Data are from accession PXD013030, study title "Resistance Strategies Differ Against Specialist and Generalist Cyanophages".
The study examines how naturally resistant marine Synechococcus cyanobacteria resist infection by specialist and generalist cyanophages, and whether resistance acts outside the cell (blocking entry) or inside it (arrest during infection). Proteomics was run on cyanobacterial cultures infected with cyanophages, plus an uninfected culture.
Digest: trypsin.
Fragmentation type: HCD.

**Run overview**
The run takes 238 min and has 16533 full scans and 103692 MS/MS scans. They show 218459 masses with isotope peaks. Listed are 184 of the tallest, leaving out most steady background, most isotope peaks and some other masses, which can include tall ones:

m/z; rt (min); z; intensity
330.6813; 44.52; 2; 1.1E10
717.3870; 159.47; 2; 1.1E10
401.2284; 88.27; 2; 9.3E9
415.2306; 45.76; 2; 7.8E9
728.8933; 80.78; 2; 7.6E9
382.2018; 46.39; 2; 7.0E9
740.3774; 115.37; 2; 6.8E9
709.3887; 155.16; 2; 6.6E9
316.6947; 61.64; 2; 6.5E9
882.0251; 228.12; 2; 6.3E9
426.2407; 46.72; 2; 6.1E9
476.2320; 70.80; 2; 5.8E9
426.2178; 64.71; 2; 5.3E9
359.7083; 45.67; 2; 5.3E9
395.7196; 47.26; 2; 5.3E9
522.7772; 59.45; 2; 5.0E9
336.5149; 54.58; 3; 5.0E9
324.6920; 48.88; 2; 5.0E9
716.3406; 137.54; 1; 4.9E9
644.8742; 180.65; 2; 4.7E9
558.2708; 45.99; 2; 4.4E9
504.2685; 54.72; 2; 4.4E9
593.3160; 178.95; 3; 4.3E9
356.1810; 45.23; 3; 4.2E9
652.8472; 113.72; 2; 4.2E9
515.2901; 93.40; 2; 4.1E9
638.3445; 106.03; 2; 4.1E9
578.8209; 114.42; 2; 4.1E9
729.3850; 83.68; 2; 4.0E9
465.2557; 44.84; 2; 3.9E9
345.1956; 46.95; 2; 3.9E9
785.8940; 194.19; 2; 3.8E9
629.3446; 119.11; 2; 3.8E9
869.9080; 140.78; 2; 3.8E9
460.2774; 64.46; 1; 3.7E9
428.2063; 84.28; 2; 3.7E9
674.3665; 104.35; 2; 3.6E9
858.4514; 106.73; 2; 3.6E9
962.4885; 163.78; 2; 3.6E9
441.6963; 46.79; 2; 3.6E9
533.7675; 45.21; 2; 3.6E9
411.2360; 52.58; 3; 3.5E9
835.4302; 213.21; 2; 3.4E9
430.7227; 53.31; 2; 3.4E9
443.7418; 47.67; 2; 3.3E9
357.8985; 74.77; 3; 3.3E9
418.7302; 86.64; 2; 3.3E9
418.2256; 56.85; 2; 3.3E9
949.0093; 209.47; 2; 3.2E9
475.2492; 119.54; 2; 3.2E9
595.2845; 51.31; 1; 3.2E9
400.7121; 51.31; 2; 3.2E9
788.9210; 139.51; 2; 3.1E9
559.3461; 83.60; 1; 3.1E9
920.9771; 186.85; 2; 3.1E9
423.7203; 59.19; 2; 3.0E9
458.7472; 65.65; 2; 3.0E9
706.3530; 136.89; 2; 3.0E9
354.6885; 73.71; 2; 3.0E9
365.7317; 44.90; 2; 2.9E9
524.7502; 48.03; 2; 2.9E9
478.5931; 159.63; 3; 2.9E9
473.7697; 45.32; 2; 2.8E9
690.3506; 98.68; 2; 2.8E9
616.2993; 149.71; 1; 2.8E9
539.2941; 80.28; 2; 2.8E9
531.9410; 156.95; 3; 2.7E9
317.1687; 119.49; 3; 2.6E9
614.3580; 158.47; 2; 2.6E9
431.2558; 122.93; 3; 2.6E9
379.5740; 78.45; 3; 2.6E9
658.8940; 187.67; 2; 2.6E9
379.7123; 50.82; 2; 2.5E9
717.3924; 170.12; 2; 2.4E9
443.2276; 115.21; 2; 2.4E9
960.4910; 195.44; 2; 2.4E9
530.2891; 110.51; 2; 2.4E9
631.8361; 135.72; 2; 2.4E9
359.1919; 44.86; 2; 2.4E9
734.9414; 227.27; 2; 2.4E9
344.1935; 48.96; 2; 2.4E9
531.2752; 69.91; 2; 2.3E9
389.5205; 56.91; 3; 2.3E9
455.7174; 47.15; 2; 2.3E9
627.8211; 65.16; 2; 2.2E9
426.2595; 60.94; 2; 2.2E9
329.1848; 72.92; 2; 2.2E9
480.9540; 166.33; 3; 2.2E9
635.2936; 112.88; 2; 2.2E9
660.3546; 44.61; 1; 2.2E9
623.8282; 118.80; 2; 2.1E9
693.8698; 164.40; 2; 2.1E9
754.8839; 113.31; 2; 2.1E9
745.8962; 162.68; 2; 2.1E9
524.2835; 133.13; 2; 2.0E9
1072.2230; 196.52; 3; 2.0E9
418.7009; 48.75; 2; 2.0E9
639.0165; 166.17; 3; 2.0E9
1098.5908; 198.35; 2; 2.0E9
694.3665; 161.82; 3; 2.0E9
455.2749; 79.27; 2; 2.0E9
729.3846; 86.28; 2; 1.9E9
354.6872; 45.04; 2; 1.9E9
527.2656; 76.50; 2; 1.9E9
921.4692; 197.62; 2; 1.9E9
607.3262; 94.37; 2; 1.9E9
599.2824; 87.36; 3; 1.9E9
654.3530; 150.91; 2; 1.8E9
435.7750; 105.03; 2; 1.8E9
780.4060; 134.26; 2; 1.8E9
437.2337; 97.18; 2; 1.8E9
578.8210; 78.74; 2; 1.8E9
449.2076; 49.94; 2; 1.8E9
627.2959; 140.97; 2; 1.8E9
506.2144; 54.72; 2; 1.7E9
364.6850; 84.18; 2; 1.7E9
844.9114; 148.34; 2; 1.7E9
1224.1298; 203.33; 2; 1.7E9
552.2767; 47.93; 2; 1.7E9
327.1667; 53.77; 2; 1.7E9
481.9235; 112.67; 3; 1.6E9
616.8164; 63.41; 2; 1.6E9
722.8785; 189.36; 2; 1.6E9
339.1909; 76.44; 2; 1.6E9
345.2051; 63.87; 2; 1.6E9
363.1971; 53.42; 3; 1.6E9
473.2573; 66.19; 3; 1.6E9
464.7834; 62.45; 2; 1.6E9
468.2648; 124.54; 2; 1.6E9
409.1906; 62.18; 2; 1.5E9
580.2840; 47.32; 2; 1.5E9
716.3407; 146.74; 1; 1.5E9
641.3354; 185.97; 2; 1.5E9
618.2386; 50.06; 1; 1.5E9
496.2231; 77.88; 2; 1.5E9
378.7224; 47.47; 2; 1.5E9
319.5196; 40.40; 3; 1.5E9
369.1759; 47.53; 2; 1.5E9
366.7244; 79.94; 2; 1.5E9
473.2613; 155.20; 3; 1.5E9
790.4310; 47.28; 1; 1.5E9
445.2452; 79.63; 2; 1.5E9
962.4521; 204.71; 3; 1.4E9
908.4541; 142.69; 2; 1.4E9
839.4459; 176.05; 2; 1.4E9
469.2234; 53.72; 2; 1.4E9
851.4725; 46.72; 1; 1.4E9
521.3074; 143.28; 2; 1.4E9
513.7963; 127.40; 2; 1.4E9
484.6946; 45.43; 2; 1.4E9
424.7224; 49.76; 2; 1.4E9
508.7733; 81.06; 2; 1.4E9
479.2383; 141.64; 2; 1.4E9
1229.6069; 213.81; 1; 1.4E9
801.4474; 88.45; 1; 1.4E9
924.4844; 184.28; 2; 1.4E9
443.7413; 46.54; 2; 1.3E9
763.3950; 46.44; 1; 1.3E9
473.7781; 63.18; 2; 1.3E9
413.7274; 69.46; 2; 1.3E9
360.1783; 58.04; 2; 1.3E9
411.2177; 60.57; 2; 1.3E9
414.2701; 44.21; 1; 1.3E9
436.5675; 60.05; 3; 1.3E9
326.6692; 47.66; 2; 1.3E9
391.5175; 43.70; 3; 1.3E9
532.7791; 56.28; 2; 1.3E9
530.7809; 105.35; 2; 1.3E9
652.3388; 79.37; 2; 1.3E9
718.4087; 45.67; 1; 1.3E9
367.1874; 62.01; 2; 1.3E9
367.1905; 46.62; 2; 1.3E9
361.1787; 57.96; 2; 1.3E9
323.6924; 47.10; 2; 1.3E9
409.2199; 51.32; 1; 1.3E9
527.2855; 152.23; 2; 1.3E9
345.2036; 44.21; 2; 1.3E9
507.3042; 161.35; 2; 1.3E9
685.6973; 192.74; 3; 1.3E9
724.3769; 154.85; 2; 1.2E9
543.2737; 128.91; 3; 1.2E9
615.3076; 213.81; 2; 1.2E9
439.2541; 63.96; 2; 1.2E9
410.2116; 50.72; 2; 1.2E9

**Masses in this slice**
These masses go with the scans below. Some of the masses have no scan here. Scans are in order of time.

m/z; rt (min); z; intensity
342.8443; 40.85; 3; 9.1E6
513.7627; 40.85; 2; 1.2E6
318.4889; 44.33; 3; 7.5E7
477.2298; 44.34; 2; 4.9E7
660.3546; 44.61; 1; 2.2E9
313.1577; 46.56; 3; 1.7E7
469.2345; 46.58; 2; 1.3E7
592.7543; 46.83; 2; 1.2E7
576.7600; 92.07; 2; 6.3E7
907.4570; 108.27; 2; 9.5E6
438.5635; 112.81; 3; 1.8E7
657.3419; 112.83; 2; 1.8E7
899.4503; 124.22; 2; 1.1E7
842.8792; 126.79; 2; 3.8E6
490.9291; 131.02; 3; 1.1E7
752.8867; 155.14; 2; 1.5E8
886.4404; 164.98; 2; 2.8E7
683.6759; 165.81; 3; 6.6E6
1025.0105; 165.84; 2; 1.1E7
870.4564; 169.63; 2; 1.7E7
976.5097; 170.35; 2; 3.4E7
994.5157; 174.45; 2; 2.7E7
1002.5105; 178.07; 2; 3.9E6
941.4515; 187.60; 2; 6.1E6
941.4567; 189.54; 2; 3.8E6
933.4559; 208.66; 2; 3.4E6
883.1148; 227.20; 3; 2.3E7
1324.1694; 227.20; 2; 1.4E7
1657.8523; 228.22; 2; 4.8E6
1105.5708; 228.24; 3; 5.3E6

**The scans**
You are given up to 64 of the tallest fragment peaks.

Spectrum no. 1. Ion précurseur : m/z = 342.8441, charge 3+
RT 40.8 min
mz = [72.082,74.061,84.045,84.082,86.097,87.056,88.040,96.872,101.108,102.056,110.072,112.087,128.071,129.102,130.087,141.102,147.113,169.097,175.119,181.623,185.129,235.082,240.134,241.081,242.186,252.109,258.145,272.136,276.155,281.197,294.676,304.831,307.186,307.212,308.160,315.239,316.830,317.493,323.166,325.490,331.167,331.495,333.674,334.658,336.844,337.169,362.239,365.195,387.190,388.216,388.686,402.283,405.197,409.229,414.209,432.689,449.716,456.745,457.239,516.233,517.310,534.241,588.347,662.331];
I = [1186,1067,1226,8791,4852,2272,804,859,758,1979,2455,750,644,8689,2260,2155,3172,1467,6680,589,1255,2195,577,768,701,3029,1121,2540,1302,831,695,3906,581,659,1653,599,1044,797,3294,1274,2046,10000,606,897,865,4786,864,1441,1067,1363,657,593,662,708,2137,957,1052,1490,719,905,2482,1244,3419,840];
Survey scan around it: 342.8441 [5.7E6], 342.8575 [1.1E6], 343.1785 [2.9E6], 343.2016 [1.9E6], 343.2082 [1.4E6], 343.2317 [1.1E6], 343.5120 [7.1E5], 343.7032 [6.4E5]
Peptide: NHIKEEEK
ID confidence: good
Assignments:
147.11,y1
74.06,y1²⁺
276.16,y2
405.20,y3
534.24,y4
662.33,y5
388.22,y6²⁺
456.75,y7²⁺
304.83,y7³⁺
252.11,b2
365.20,b3
129.10,y1-H2O
130.09,y1-NH3
258.15,y2-H2O
387.19,y3-H2O
516.23,y4-H2O
235.08,b2-NH3
87.06,a1
336.84,precursor-H2O³⁺
337.17,precursor-NH3³⁺
84.05,imm(E-H2O)
84.08,imm(K-NH3)
86.10,imm(L/I)
101.11,imm(K)
102.06,imm(E)
110.07,imm(H)

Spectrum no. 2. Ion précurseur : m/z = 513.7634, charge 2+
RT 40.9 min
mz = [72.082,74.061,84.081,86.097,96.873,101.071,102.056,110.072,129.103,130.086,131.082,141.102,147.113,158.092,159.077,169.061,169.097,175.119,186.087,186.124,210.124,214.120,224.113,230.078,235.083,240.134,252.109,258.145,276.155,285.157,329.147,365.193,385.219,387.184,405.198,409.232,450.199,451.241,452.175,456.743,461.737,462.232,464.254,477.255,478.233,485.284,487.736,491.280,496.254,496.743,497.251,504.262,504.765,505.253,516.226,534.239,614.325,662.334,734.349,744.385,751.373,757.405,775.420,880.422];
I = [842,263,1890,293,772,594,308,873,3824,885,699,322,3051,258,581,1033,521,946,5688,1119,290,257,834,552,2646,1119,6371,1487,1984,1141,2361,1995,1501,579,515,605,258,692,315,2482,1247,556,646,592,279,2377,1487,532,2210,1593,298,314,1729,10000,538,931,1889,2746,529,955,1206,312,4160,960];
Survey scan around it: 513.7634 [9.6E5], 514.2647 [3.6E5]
Same neutral mass as scan 1, in a different charge state and at about the same time. The peaks in common include scan 1's b2, b3, y1, y2, y3, y4, y5 and y7²⁺.
Peptide: NHIKEEEK
ID confidence: firm
Assignments:
147.11,y1
276.16,y2
405.20,y3
534.24,y4
662.33,y5
775.42,y6
456.74,y7²⁺
252.11,b2
365.19,b3
751.37,b6
880.42,b7
129.10,y1-H2O
130.09,y1-NH3
258.15,y2-H2O
387.18,y3-H2O
516.23,y4-H2O
757.41,y6-H2O
235.08,b2-NH3
734.35,b6-NH3
224.11,a2
505.25,precursor-NH3²⁺
84.08,imm(K-NH3)
86.10,imm(L/I)
102.06,imm(E)
110.07,imm(H)

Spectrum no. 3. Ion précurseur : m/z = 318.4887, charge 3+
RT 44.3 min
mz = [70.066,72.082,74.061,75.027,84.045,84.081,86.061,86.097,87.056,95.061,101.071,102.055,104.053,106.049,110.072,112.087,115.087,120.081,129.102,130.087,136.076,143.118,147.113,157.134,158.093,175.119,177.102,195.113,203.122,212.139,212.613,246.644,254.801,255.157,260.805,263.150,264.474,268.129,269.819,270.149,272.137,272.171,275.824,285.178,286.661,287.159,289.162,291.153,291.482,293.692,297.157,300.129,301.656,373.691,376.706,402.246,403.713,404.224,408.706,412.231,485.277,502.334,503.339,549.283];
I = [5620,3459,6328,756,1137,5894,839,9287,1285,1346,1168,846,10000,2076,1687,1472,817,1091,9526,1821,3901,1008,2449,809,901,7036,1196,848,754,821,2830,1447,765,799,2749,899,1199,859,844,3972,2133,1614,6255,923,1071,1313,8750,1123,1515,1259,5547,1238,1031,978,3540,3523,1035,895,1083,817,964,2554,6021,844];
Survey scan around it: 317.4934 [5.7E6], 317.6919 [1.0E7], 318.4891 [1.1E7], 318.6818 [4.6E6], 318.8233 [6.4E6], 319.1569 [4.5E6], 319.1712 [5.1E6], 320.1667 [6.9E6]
Peptide: M(+15.99)KEM(+15.99)LNR
ID confidence: firm
Assignments:
175.12,y1
289.16,y2
402.25,y3
549.28,y4
403.71,y6²⁺
158.09,y1-NH3
272.14,y2-NH3
212.14,b2-CH4SO
297.16,precursor-CH4SO³⁺
84.05,imm(E-H2O)
84.08,imm(K-NH3)
86.10,imm(L/I)
87.06,imm(N)
102.06,imm(E)
104.05,imm(M)
112.09,imm(R-NH3)

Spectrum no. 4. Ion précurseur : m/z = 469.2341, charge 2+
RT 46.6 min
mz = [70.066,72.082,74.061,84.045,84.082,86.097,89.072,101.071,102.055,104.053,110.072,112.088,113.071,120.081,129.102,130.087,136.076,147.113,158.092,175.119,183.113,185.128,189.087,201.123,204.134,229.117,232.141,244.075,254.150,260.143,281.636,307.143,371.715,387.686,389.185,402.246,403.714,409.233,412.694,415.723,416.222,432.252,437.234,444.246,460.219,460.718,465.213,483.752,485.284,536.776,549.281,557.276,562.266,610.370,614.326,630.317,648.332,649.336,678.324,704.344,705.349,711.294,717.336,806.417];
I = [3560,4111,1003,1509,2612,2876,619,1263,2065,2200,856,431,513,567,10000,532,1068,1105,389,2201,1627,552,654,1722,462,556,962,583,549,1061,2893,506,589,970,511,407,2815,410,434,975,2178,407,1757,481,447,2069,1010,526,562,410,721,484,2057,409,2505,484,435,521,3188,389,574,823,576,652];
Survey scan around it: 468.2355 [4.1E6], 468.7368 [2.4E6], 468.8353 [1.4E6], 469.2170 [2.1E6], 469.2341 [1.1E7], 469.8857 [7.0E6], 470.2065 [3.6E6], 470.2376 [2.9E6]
Against scan 3, this peptide measures about 15.99 Da lighter. The peaks in common include scan 3's y1, y3, y4 and y6²⁺.
Peptide: MKEM(+15.99)LNR
ID confidence: firm
Assignments:
175.12,y1
402.25,y3
549.28,y4
678.32,y5
806.42,y6
403.71,y6²⁺
260.14,b2
389.19,b3
158.09,y1-NH3
485.28,y4-CH4SO
614.33,y5-CH4SO
371.72,y6-CH4SO²⁺
437.23,precursor-CH4SO²⁺
460.72,precursor-NH3²⁺
84.05,imm(E-H2O)
84.08,imm(K-NH3)
86.10,imm(L/I)
102.06,imm(E)
104.05,imm(M)
112.09,imm(R-NH3)
Looks chimeric with: SEKVTGDEPGTC(+57.02)K [z=3] - y1 147.11, y2 307.14, b4 444.25, y4 465.21, y5 562.27, b7 717.34

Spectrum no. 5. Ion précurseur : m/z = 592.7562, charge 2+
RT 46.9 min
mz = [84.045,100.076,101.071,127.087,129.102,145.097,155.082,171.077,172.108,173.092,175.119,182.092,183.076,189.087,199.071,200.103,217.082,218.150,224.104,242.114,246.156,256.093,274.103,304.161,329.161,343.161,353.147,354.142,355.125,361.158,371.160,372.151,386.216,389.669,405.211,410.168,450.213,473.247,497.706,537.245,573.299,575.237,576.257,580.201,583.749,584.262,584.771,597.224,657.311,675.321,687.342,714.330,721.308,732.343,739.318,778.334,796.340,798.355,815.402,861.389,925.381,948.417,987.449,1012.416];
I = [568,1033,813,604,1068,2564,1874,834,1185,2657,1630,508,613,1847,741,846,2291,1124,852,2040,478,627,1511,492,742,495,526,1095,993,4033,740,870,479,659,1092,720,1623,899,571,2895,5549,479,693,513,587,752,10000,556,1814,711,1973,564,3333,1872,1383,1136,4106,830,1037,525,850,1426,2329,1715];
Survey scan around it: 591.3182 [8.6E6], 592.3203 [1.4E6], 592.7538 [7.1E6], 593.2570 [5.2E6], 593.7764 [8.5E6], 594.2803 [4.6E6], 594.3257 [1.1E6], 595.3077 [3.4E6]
Peptide: ATSEGW(+15.99)SGM(+15.99)AR
ID confidence: good
Assignments:
175.12,y1
246.16,y2
450.21,y4
537.25,y5
739.32,y6
796.34,y7
925.38,y8
1012.42,y9
173.09,b2
386.22,y4-CH4SO
473.25,y5-CH4SO
675.32,y6-CH4SO
721.31,y6-H2O
361.16,y6-H2O²⁺
732.34,y7-CH4SO
778.33,y7-H2O
389.67,y7-H2O²⁺
861.39,y8-CH4SO
948.42,y9-CH4SO
497.71,y9-H2O²⁺
155.08,b2-H2O
242.11,b3-H2O
371.16,b4-H2O
145.10,a2
583.75,precursor-H2O²⁺
256.09,int. SEG-H2O
274.10,int. SEG
84.05,imm(E-H2O)

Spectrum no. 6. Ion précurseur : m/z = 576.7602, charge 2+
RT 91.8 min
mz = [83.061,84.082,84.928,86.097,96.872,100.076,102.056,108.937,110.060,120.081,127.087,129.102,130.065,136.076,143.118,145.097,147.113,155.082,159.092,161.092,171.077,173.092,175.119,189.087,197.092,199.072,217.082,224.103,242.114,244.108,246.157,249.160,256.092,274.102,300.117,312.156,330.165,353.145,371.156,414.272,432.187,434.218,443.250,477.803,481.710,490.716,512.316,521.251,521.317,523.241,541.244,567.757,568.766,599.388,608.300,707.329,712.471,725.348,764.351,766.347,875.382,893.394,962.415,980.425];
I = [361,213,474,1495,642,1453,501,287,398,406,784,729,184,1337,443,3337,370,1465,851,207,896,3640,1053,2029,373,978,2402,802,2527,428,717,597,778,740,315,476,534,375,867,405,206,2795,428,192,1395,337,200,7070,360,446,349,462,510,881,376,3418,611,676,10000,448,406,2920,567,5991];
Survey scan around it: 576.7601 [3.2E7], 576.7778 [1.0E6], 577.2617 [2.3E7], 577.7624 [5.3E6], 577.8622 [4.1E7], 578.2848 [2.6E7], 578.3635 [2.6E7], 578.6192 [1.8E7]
Against scan 5, this peptide measures about 31.99 Da lighter. The peaks in common include scan 5's b2, y1 and y2. Moved by the same mass: scan 5's y6 to 707.33, y7 to 764.35, y8 to 893.39, y9 to 980.43.
Peptide: ATSEGWSGMAR
ID confidence: firm
Assignments:
175.12,y1
246.16,y2
434.22,y4
521.25,y5
707.33,y6
764.35,y7
893.39,y8
980.43,y9
490.72,y9²⁺
541.24,y10²⁺
173.09,b2
875.38,y8-H2O
962.42,y9-H2O
481.71,y9-H2O²⁺
155.08,b2-H2O
242.11,b3-H2O
371.16,b4-H2O
145.10,a2
567.76,precursor-H2O²⁺
161.09,int. TS-CO
171.08,int. TS-H2O
189.09,int. TS
199.07,int. SE-H2O
217.08,int. SE
244.11,int. GW
256.09,int. SEG-H2O
274.10,int. SEG
102.06,imm(E)
159.09,imm(W)

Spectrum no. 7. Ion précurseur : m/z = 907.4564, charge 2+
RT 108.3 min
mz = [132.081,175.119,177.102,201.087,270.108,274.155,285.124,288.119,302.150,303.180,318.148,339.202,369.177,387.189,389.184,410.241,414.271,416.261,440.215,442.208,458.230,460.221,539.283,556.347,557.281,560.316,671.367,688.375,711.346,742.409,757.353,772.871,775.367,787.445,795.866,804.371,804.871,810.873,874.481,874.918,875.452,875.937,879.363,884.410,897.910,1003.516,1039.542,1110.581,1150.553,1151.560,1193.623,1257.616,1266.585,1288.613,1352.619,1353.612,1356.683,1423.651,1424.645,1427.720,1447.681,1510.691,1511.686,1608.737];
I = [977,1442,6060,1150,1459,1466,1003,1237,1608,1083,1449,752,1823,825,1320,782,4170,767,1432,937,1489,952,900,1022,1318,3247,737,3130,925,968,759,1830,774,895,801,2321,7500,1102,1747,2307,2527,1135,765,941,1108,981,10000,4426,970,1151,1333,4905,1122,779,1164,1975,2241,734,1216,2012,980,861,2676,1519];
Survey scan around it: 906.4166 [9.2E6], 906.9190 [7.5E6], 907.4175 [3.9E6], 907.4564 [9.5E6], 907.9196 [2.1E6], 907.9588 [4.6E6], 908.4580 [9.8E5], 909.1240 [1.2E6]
Peptide: AESVAVM(+15.99)APAEADAAPVAK
ID confidence: firm
Assignments:
414.27,y4
556.35,y6
671.37,y7
742.41,y8
1039.54,y11
1110.58,y12
1257.62,y13
1356.68,y14
1427.72,y15
201.09,b2
288.12,b3
387.19,b4
458.23,b5
775.37,b8
1193.62,y13-CH4SO
270.11,b3-H2O
369.18,b4-H2O
440.22,b5-H2O
539.28,b6-H2O
757.35,b8-H2O
875.45,precursor-CH4SO²⁺
318.15,int. AVM(+15.99)
339.20,int. AAPV
389.18,int. AVM(+15.99)A

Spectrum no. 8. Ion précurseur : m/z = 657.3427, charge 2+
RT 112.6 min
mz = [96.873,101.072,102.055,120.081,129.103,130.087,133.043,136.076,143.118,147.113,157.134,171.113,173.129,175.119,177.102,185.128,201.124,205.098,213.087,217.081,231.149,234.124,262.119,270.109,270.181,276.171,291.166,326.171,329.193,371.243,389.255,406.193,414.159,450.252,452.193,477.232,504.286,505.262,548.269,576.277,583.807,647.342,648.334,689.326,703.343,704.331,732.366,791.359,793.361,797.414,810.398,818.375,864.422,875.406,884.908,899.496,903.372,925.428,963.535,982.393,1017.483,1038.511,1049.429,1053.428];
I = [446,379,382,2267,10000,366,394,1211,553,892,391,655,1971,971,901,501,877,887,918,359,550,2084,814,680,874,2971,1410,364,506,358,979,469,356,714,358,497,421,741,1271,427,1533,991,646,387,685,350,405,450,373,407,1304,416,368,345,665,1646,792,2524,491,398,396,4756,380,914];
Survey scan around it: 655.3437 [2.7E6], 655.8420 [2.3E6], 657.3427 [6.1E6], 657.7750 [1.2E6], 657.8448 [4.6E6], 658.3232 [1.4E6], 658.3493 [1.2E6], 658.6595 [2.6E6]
Peptide: FKLDYVAADGSK
ID confidence: firm
Assignments:
147.11,y1
291.17,y3
406.19,y4
477.23,y5
548.27,y6
647.34,y7
810.40,y8
925.43,y9
1038.51,y10
583.81,y11²⁺
276.17,b2
389.26,b3
504.29,b4
129.10,y1-H2O
130.09,y1-NH3
371.24,b3-H2O
648.33,precursor-H2O²⁺
120.08,imm(F)
136.08,imm(Y)

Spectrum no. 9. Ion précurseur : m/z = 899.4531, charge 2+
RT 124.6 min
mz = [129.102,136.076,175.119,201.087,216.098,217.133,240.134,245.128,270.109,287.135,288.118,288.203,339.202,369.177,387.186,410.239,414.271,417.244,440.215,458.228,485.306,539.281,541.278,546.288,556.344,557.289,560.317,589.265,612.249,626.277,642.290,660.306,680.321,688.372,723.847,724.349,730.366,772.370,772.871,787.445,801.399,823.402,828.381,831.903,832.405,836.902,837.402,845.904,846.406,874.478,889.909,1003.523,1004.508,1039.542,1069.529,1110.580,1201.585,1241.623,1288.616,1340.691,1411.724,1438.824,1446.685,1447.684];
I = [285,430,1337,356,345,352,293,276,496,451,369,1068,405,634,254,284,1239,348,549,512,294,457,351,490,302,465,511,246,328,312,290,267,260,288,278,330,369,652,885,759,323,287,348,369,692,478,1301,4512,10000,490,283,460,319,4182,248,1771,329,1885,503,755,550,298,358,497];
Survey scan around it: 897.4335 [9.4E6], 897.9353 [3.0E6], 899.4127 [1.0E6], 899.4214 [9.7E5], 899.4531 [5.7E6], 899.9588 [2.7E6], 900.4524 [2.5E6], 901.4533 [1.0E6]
Relative to scan 7, this peptide measures about 16.01 Da lighter. Recurring here: that scan's b2, b3, b4, b5, y4, y6, y11 and y12. Moved by the same mass: that scan's y13 to 1241.62, y14 to 1340.69, y15 to 1411.72.
Peptide: AESVAVMAPAEADAAPVAK
ID confidence: good
Assignments:
414.27,y4
485.31,y5
556.34,y6
1039.54,y11
1110.58,y12
1241.62,y13
1340.69,y14
1411.72,y15
201.09,b2
288.12,b3
387.19,b4
458.23,b5
557.29,b6
129.10,y1-H2O
270.11,b3-H2O
369.18,b4-H2O
440.22,b5-H2O
539.28,b6-H2O
240.13,int. APA
339.20,int. AAPV

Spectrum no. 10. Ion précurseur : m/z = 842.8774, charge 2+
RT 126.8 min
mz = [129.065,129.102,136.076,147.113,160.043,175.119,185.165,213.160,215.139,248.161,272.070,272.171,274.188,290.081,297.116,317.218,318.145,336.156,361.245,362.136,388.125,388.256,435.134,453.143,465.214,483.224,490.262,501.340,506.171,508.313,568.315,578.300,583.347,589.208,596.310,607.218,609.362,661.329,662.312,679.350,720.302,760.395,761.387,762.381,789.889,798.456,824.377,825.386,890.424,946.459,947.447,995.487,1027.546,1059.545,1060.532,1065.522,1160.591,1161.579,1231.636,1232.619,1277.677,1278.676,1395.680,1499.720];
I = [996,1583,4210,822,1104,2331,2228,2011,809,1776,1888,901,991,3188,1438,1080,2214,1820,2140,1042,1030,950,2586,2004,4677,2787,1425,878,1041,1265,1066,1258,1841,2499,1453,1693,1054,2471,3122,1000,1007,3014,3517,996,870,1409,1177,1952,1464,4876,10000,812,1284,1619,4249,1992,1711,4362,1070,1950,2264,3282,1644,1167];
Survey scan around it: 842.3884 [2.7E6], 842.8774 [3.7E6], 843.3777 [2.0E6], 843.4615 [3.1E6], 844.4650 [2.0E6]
Peptide: EC(+57.02)YATLGEVGN(+0.98)SEVR
ID confidence: good
Assignments:
175.12,y1
274.19,y2
490.26,y4
662.31,y6
761.39,y7
890.42,y8
947.45,y9
1060.53,y10
1161.58,y11
1232.62,y12
1395.68,y13
290.08,b2
453.14,b3
272.07,b2-H2O
435.13,b3-H2O
506.17,b4-H2O
607.22,b5-H2O
720.30,b6-H2O
215.14,int. TL
318.15,int. YAT-H2O
336.16,int. YAT
136.08,imm(Y)

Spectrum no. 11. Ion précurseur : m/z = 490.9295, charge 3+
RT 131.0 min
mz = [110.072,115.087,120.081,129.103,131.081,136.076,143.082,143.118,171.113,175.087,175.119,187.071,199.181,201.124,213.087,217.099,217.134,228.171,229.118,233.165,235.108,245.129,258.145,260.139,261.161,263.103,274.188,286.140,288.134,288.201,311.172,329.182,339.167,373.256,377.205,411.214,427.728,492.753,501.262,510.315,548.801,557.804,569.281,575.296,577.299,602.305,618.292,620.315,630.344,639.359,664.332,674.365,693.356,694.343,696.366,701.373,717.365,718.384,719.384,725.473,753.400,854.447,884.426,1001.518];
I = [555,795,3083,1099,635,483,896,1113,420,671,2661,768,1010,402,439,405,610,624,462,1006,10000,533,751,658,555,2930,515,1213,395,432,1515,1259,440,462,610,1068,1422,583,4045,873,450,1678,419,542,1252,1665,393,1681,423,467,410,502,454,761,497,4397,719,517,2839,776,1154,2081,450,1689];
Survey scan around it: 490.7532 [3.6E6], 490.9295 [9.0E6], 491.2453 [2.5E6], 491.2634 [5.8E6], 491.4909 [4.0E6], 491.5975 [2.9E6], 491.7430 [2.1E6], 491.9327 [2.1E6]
Peptide: AN(+0.98)GLIFTNEHVVR
ID confidence: firm
Assignments:
175.12,y1
274.19,y2
373.26,y3
510.32,y4
639.36,y5
753.40,y6
377.21,y6²⁺
854.45,y7
427.73,y7²⁺
1001.52,y8
501.26,y8²⁺
557.80,y9²⁺
187.07,b2
718.38,b7
492.75,y8-NH3²⁺
548.80,y9-H2O²⁺
339.17,b4-H2O
286.14,int. N(+0.98)GL
110.07,imm(H)
120.08,imm(F)

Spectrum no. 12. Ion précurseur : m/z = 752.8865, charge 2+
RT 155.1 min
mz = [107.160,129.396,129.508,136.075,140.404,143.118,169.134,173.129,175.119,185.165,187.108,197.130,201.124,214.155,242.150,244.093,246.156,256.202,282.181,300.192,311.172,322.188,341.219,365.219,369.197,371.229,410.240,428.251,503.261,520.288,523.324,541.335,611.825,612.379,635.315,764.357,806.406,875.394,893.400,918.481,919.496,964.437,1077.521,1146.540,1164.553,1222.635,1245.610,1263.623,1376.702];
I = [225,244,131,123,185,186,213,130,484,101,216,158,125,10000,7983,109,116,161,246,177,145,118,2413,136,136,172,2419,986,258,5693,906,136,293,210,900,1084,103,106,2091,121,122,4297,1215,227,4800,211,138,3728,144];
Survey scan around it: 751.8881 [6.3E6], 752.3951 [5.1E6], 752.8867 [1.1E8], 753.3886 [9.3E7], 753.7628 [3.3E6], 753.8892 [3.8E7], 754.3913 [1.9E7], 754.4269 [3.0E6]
Peptide: (+57.02)-ALVSLAEEDPTFR
ID confidence: fair
Assignments:
175.12,y1
322.19,y2
520.29,y4
635.32,y5
764.36,y6
893.40,y7
964.44,y8
1077.52,y9
1164.55,y10
1263.62,y11
1376.70,y12
242.15,b2
341.22,b3
428.25,b4
541.34,b5
503.26,y4-NH3
875.39,y7-H2O
1146.54,y10-H2O
1245.61,y11-H2O
410.24,b4-H2O
523.32,b5-H2O
214.16,a2
173.13,int. SL-CO
187.11,int. VS
201.12,int. SL
282.18,int. LVS-H2O
300.19,int. LVS
371.23,int. VSLA

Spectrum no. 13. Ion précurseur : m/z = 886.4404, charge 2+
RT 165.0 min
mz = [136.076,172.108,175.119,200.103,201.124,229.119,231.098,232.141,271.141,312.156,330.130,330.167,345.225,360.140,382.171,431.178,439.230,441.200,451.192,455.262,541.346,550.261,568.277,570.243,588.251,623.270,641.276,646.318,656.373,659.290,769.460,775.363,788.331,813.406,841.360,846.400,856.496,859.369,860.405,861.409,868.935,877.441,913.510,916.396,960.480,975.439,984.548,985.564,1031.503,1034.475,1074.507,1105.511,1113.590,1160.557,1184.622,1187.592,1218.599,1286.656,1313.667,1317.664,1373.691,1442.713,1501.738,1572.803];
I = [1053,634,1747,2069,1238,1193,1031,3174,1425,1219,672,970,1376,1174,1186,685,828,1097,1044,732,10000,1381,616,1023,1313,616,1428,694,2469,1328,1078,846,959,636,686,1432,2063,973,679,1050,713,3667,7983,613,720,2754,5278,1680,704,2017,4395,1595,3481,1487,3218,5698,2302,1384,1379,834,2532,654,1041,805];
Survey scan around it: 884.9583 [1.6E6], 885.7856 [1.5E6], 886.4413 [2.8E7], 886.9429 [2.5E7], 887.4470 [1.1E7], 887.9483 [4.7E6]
Peptide: DLTEEAEAGSLDPVIGR
ID confidence: firm
Assignments:
175.12,y1
232.14,y2
345.23,y3
541.35,y5
656.37,y6
769.46,y7
856.50,y8
913.51,y9
984.55,y10
1113.59,y11
1184.62,y12
1313.67,y13
1442.71,y14
229.12,b2
330.17,b3
588.25,b5
659.29,b6
788.33,b7
859.37,b8
916.40,b9
312.16,b3-H2O
441.20,b4-H2O
570.24,b5-H2O
641.28,b6-H2O
841.36,b8-H2O
201.12,a2
877.44,precursor-H2O²⁺
231.10,int. TE
330.13,int. EEA
360.14,int. TEE
431.18,int. TEEA
Looks chimeric with: QAAQSVIVEAEQEVDR [z=2] - b2 200.10, b3 271.14, y5 646.32, y6 775.36, y7 846.40, y8 975.44, y9 1074.51, y10 1187.59, y11 1286.66, y12 1373.69

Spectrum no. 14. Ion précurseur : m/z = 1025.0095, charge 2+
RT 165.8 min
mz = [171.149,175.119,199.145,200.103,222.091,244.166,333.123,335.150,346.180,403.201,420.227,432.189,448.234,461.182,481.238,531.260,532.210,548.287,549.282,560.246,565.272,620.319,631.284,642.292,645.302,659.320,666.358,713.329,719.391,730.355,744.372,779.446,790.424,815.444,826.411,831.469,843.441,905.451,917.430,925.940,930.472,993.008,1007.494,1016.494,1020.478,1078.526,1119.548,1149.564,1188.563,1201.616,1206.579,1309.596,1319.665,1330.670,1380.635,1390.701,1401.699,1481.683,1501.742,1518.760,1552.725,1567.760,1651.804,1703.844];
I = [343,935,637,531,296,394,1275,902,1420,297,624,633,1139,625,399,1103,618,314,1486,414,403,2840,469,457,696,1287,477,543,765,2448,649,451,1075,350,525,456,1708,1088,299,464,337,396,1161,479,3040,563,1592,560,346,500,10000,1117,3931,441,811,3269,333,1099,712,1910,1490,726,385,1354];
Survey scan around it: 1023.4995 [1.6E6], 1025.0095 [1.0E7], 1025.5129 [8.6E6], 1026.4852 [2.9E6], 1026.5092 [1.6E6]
Peptide: VVM(+15.99)GQQAISVDDAVATLC(+57.02)R
ID confidence: firm
Assignments:
175.12,y1
335.15,y2
448.23,y3
549.28,y4
620.32,y5
719.39,y6
790.42,y7
905.45,y8
1020.48,y9
1119.55,y10
1206.58,y11
1319.67,y12
1390.70,y13
1518.76,y14
1703.84,y16
925.94,y17²⁺
199.15,b2
346.18,b3
403.20,b4
531.26,b5
659.32,b6
730.36,b7
843.44,b8
930.47,b9
1188.56,y11-H2O
1501.74,y14-NH3
917.43,y17-NH3²⁺
642.29,b6-NH3
666.36,b7-CH4SO
713.33,b7-NH3
779.45,b8-CH4SO
826.41,b8-NH3
171.15,a2
815.44,a8
993.01,precursor-CH4SO²⁺
1016.49,precursor-NH3²⁺
200.10,int. QA
333.12,int. M(+15.99)GQ
432.19,int. VM(+15.99)GQ
461.18,int. M(+15.99)GQQ

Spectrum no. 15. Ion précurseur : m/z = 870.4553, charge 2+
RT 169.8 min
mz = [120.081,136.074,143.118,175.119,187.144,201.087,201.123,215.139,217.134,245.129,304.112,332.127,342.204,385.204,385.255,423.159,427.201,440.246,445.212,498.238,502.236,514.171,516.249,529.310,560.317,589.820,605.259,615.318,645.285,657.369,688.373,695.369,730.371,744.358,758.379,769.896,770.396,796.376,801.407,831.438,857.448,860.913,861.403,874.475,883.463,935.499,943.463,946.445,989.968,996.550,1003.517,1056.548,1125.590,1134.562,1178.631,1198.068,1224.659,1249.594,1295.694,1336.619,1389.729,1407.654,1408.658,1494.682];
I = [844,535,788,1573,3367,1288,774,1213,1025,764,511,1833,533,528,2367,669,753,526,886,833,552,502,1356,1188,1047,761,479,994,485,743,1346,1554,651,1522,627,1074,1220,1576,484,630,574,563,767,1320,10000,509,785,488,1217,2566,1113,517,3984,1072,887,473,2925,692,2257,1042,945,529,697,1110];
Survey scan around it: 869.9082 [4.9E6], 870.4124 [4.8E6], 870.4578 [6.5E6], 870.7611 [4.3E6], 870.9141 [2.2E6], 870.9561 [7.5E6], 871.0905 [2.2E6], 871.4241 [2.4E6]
Peptide: EAMLAVEIPEQPGSLR
ID confidence: firm
Assignments:
175.12,y1
529.31,y5
657.37,y6
883.46,y8
996.55,y9
1125.59,y10
1224.66,y11
1295.69,y12
201.09,b2
332.13,b3
445.21,b4
516.25,b5
615.32,b6
744.36,b7
857.45,b8
427.20,b4-H2O
498.24,b5-H2O
201.12,int. SL
342.20,int. VEI
Looks chimeric with: FPSASDMESVQGSIQR [z=2] - b2 245.13, y5 560.32, b6 605.26, y6 688.37, y8 874.48, y9 1003.52, y10 1134.56, y12 1336.62, y13 1407.65, y14 1494.68

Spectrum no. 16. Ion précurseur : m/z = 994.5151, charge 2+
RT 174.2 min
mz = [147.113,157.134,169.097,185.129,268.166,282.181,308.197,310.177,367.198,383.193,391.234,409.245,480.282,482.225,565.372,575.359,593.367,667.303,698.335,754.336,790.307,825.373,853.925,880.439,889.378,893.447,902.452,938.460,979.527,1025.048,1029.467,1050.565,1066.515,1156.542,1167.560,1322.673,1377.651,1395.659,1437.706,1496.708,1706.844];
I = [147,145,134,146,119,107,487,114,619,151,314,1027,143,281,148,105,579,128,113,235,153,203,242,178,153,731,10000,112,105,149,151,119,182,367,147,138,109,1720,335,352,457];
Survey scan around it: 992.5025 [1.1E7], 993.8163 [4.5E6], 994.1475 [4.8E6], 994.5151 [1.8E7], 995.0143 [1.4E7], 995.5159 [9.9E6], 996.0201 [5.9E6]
Peptide: ALPPLTPMTGALASGGAN(+0.98)GYK
ID confidence: firm
Assignments:
147.11,y1
310.18,y2
367.20,y3
482.23,y4
667.30,y7
754.34,y8
825.37,y9
938.46,y10
1066.52,y12
1167.56,y13
1395.66,y15
698.34,y15²⁺
1496.71,y16
1706.84,y18
853.93,y18²⁺
902.45,y19²⁺
185.13,b2
282.18,b3
593.37,b6
979.53,b10
1050.57,b11
1377.65,y15-H2O
893.45,y19-H2O²⁺
575.36,b6-H2O
157.13,a2
565.37,a6
308.20,int. LPP
409.25,int. PPLT

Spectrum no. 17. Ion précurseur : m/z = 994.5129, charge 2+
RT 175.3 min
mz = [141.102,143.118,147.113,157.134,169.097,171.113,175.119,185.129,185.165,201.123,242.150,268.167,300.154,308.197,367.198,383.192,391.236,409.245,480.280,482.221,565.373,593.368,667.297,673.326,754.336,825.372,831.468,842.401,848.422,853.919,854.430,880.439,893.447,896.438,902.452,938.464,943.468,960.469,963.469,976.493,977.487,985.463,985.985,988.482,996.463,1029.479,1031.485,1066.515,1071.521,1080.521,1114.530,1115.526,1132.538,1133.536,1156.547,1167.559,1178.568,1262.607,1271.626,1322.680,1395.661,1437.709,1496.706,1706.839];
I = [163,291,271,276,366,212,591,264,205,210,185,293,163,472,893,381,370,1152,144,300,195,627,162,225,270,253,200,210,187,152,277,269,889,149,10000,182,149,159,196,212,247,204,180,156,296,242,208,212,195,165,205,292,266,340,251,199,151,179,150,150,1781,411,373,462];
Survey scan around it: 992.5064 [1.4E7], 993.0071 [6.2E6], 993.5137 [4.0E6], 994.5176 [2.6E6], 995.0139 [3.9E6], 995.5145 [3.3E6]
The same precursor as scan 16. Shared peaks include that scan's y10, y12, y13, y15, y16, y18, y18²⁺ and y19²⁺.
Peptide: ALPPLTPMTGALASGGAN(+0.98)GYK
ID confidence: firm
Assignments:
147.11,y1
367.20,y3
482.22,y4
667.30,y7
754.34,y8
825.37,y9
938.46,y10
1066.52,y12
1167.56,y13
1395.66,y15
1496.71,y16
1706.84,y18
853.92,y18²⁺
902.45,y19²⁺
185.13,b2
593.37,b6
893.45,y19-H2O²⁺
157.13,a2
565.37,a6
242.15,int. GAL
308.20,int. LPP
409.25,int. PPLT

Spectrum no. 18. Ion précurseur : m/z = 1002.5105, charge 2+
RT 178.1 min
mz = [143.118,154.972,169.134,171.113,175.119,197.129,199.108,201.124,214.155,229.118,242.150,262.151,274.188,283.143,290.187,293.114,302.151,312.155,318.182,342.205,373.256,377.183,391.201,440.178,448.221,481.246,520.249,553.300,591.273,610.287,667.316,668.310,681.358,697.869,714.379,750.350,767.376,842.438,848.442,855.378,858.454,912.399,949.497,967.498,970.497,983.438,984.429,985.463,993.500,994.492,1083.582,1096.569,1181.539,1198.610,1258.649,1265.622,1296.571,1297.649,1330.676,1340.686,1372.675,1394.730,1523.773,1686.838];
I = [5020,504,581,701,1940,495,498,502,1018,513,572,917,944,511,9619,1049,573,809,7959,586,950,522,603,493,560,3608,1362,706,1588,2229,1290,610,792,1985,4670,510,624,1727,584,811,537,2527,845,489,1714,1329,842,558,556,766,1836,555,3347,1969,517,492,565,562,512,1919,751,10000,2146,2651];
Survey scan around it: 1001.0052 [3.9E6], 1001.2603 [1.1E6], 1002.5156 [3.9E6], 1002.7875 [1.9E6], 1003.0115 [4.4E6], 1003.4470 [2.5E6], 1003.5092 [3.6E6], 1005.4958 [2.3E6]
Peptide: (+57.02)-LFYEPVDLQQPEDVVR
ID confidence: good
Assignments:
175.12,y1
274.19,y2
373.26,y3
714.38,y6
842.44,y7
970.50,y8
1083.58,y9
1198.61,y10
1394.73,y12
697.87,y12²⁺
1523.77,y13
1686.84,y14
171.11,b1
318.18,b2
481.25,b3
610.29,b4
143.12,a1
290.19,a2
993.50,precursor-H2O²⁺
169.13,int. PV-CO
197.13,int. PV
201.12,int. DL-CO
214.16,int. LQ-CO
229.12,int. DL
242.15,int. LQ
293.11,int. YE
312.16,int. PVD
553.30,int. PVDLQ
681.36,int. PVDLQQ

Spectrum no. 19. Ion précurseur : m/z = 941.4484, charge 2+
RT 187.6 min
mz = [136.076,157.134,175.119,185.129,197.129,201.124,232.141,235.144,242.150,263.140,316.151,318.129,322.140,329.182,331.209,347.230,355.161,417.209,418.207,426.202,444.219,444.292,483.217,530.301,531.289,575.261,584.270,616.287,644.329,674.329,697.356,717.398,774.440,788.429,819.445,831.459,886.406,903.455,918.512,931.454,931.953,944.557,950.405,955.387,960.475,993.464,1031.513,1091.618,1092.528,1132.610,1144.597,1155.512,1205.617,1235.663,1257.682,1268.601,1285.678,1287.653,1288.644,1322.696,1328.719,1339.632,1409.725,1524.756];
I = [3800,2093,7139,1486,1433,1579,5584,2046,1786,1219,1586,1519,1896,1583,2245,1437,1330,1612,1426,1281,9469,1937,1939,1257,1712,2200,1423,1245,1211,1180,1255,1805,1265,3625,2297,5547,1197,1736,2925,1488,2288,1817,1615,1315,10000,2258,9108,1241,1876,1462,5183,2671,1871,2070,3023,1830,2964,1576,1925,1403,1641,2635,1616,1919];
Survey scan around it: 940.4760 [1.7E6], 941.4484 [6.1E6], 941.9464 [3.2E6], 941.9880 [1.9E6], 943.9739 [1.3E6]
Peptide: VTDADTM(+15.99)DVVEM(+15.99)VLVGR
ID confidence: firm
Assignments:
175.12,y1
232.14,y2
331.21,y3
444.29,y4
819.45,y7
918.51,y8
1132.61,y10
201.12,b2
316.15,b3

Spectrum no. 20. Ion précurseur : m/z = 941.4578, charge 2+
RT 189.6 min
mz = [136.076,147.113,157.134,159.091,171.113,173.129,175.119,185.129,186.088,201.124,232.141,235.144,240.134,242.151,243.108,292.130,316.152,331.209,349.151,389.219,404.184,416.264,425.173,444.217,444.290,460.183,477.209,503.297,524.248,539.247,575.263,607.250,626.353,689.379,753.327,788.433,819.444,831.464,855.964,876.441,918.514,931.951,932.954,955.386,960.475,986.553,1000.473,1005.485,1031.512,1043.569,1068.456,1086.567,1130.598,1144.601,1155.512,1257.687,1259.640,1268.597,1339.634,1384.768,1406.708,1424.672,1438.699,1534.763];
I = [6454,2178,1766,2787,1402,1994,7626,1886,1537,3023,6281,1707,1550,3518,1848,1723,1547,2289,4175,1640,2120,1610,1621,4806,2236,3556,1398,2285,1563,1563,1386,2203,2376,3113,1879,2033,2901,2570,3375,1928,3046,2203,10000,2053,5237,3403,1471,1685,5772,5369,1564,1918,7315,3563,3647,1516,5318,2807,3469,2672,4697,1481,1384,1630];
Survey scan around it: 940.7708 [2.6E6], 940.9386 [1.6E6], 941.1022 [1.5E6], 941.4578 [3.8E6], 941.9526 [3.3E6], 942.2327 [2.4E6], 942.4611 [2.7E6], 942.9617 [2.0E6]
Same precursor as scan 19, but 2 min later. Recurring here: scan 19's b2, b3, y1, y2, y3, y4, y7 and y8.
Peptide: VTDADTM(+15.99)DVVEM(+15.99)VLVGR
ID confidence: good
Assignments:
175.12,y1
232.14,y2
331.21,y3
444.29,y4
819.44,y7
918.51,y8
201.12,b2
316.15,b3
173.13,a2
932.95,precursor-NH3²⁺

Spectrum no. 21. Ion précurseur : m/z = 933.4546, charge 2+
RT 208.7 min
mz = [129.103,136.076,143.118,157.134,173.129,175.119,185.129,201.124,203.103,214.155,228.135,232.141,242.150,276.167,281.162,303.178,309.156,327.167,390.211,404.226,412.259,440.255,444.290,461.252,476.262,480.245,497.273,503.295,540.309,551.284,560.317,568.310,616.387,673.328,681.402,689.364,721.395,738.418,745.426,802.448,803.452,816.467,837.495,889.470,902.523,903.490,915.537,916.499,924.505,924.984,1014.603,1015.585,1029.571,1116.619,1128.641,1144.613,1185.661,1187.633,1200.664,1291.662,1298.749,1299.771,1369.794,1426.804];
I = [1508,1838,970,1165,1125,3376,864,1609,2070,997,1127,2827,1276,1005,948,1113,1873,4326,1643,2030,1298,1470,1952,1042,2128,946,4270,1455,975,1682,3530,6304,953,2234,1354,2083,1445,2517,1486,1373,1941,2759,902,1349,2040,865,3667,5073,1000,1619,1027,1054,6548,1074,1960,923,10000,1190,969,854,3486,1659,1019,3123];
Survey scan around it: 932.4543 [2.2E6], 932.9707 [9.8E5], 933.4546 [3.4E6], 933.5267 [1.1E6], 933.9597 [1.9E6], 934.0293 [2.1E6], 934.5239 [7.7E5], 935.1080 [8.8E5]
Relative to scan 19, the neutral mass is about 15.99 Da lighter. The peaks in common include that scan's b2, y1, y2 and y4. Moved by the same mass: scan 19's y7 to 803.45, y8 to 902.52, y10 to 1116.62.
Peptide: VTDADTM(+15.99)DVVEMVLVGR
ID confidence: good
Assignments:
175.12,y1
232.14,y2
444.29,y4
803.45,y7
902.52,y8
1116.62,y10
201.12,b2
173.13,a2

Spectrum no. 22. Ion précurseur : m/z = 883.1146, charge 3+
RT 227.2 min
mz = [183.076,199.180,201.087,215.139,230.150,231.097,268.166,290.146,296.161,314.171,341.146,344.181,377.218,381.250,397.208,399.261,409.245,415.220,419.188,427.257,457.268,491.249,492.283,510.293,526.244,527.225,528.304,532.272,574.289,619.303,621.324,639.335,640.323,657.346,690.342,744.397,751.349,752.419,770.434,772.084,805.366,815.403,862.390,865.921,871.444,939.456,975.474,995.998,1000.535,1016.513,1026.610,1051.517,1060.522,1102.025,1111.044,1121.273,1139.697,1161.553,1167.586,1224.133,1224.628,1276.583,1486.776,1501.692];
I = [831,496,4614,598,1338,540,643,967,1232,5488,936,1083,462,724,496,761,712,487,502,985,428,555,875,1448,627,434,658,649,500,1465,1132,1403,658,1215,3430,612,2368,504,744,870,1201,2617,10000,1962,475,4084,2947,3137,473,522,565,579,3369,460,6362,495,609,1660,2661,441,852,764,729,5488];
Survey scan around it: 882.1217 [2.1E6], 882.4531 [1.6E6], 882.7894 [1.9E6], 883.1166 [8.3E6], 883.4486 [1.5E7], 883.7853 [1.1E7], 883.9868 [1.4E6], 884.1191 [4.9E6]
Peptide: EALLTELFTKPQDWLGDASLEDR
ID confidence: firm
Assignments:
290.15,y2
419.19,y3
532.27,y4
619.30,y5
690.34,y6
805.37,y7
862.39,y8
975.47,y9
1161.55,y10
1276.58,y11
1501.69,y13
751.35,y13²⁺
815.40,y14²⁺
865.92,y15²⁺
939.46,y16²⁺
996.00,y17²⁺
1060.52,y18²⁺
1111.04,y19²⁺
1167.59,y20²⁺
1224.13,y21²⁺
201.09,b2
314.17,b3
427.26,b4
528.30,b5
657.35,b6
770.43,b7
1486.78,b13
1051.52,y18-H2O²⁺
183.08,b2-H2O
296.16,b3-H2O
409.25,b4-H2O
510.29,b5-H2O
639.34,b6-H2O
752.42,b7-H2O
1000.54,b9-H2O
399.26,a4
215.14,int. LT
230.15,int. TK
231.10,int. TE
341.15,int. PQD
344.18,int. LTE
377.22,int. FTK
457.27,int. LLTE
491.25,int. TELF
527.23,int. PQDW
1224.63,y21²⁺ 13C

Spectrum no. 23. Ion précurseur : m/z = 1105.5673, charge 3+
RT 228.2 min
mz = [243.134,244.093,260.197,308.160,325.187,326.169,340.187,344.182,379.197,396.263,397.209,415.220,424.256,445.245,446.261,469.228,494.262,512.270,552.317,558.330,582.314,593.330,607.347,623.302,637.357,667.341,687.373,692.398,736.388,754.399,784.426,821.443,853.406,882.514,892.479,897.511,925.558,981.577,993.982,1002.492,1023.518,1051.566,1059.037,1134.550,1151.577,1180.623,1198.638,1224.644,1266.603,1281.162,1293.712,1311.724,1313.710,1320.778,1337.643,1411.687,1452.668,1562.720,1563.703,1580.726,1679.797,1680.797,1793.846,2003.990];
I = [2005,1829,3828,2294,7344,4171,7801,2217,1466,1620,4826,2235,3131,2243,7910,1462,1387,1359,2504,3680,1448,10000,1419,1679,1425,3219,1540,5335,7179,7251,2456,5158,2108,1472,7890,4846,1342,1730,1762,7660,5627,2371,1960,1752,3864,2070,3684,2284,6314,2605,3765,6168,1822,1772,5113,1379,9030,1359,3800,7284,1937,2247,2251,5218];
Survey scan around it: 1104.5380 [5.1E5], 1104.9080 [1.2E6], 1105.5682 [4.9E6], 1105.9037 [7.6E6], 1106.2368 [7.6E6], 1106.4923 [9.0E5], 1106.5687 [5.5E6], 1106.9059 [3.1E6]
Peptide: ELTAPLEPSLFLPLNVQDADQMAEVFGEIK
ID confidence: firm
Assignments:
260.20,y2
446.26,y4
593.33,y5
692.40,y6
821.44,y7
892.48,y8
1023.52,y9
1151.58,y10
1266.60,y11
1337.64,y12
1452.67,y13
1580.73,y14
1679.80,y15
1793.85,y16
2003.99,y18
1002.49,y18²⁺
1059.04,y19²⁺
1281.16,y23²⁺
243.13,b2
344.18,b3
415.22,b4
512.27,b5
754.40,b7
1051.57,b10
1198.64,b11
1311.72,b12
1134.55,y10-NH3
1562.72,y14-H2O
1563.70,y14-NH3
993.98,y18-NH3²⁺
326.17,b3-H2O
397.21,b4-H2O
494.26,b5-H2O
607.35,b6-H2O
736.39,b7-H2O
1180.62,b11-H2O
1293.71,b12-H2O
244.09,int. QD
325.19,int. PLN
340.19,int. PLE
424.26,int. PLNV
445.25,int. PSLF
552.32,int. PLNVQ
558.33,int. PSLFL
637.36,int. PLEPSL
667.34,int. PLNVQD
1680.80,y15 13C

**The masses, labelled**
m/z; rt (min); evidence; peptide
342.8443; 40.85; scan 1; NHIKEEEK
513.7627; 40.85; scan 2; NHIKEEEK
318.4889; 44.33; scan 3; M(+15.99)KEM(+15.99)LNR
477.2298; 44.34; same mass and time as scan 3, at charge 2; M(+15.99)KEM(+15.99)LNR
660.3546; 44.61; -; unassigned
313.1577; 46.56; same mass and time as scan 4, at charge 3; MKEM(+15.99)LNR
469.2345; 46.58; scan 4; MKEM(+15.99)LNR
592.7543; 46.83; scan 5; ATSEGW(+15.99)SGM(+15.99)AR
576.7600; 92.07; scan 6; ATSEGWSGMAR
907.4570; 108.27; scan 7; AESVAVM(+15.99)APAEADAAPVAK
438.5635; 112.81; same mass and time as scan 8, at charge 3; FKLDYVAADGSK
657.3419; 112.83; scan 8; FKLDYVAADGSK
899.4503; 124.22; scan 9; AESVAVMAPAEADAAPVAK
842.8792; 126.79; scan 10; EC(+57.02)YATLGEVGN(+0.98)SEVR
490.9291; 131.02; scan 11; AN(+0.98)GLIFTNEHVVR
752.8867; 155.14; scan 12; (+57.02)-ALVSLAEEDPTFR (uncertain)
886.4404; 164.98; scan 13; DLTEEAEAGSLDPVIGR
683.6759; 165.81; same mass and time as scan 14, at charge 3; VVM(+15.99)GQQAISVDDAVATLC(+57.02)R
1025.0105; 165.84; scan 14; VVM(+15.99)GQQAISVDDAVATLC(+57.02)R
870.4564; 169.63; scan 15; EAMLAVEIPEQPGSLR
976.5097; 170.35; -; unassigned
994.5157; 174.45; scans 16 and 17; ALPPLTPMTGALASGGAN(+0.98)GYK
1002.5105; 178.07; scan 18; (+57.02)-LFYEPVDLQQPEDVVR
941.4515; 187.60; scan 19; VTDADTM(+15.99)DVVEM(+15.99)VLVGR
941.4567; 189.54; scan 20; VTDADTM(+15.99)DVVEM(+15.99)VLVGR
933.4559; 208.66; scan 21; VTDADTM(+15.99)DVVEMVLVGR
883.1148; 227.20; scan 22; EALLTELFTKPQDWLGDASLEDR
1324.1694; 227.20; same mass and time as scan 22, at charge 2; EALLTELFTKPQDWLGDASLEDR
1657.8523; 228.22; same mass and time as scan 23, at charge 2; ELTAPLEPSLFLPLNVQDADQMAEVFGEIK
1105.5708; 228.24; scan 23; ELTAPLEPSLFLPLNVQDADQMAEVFGEIK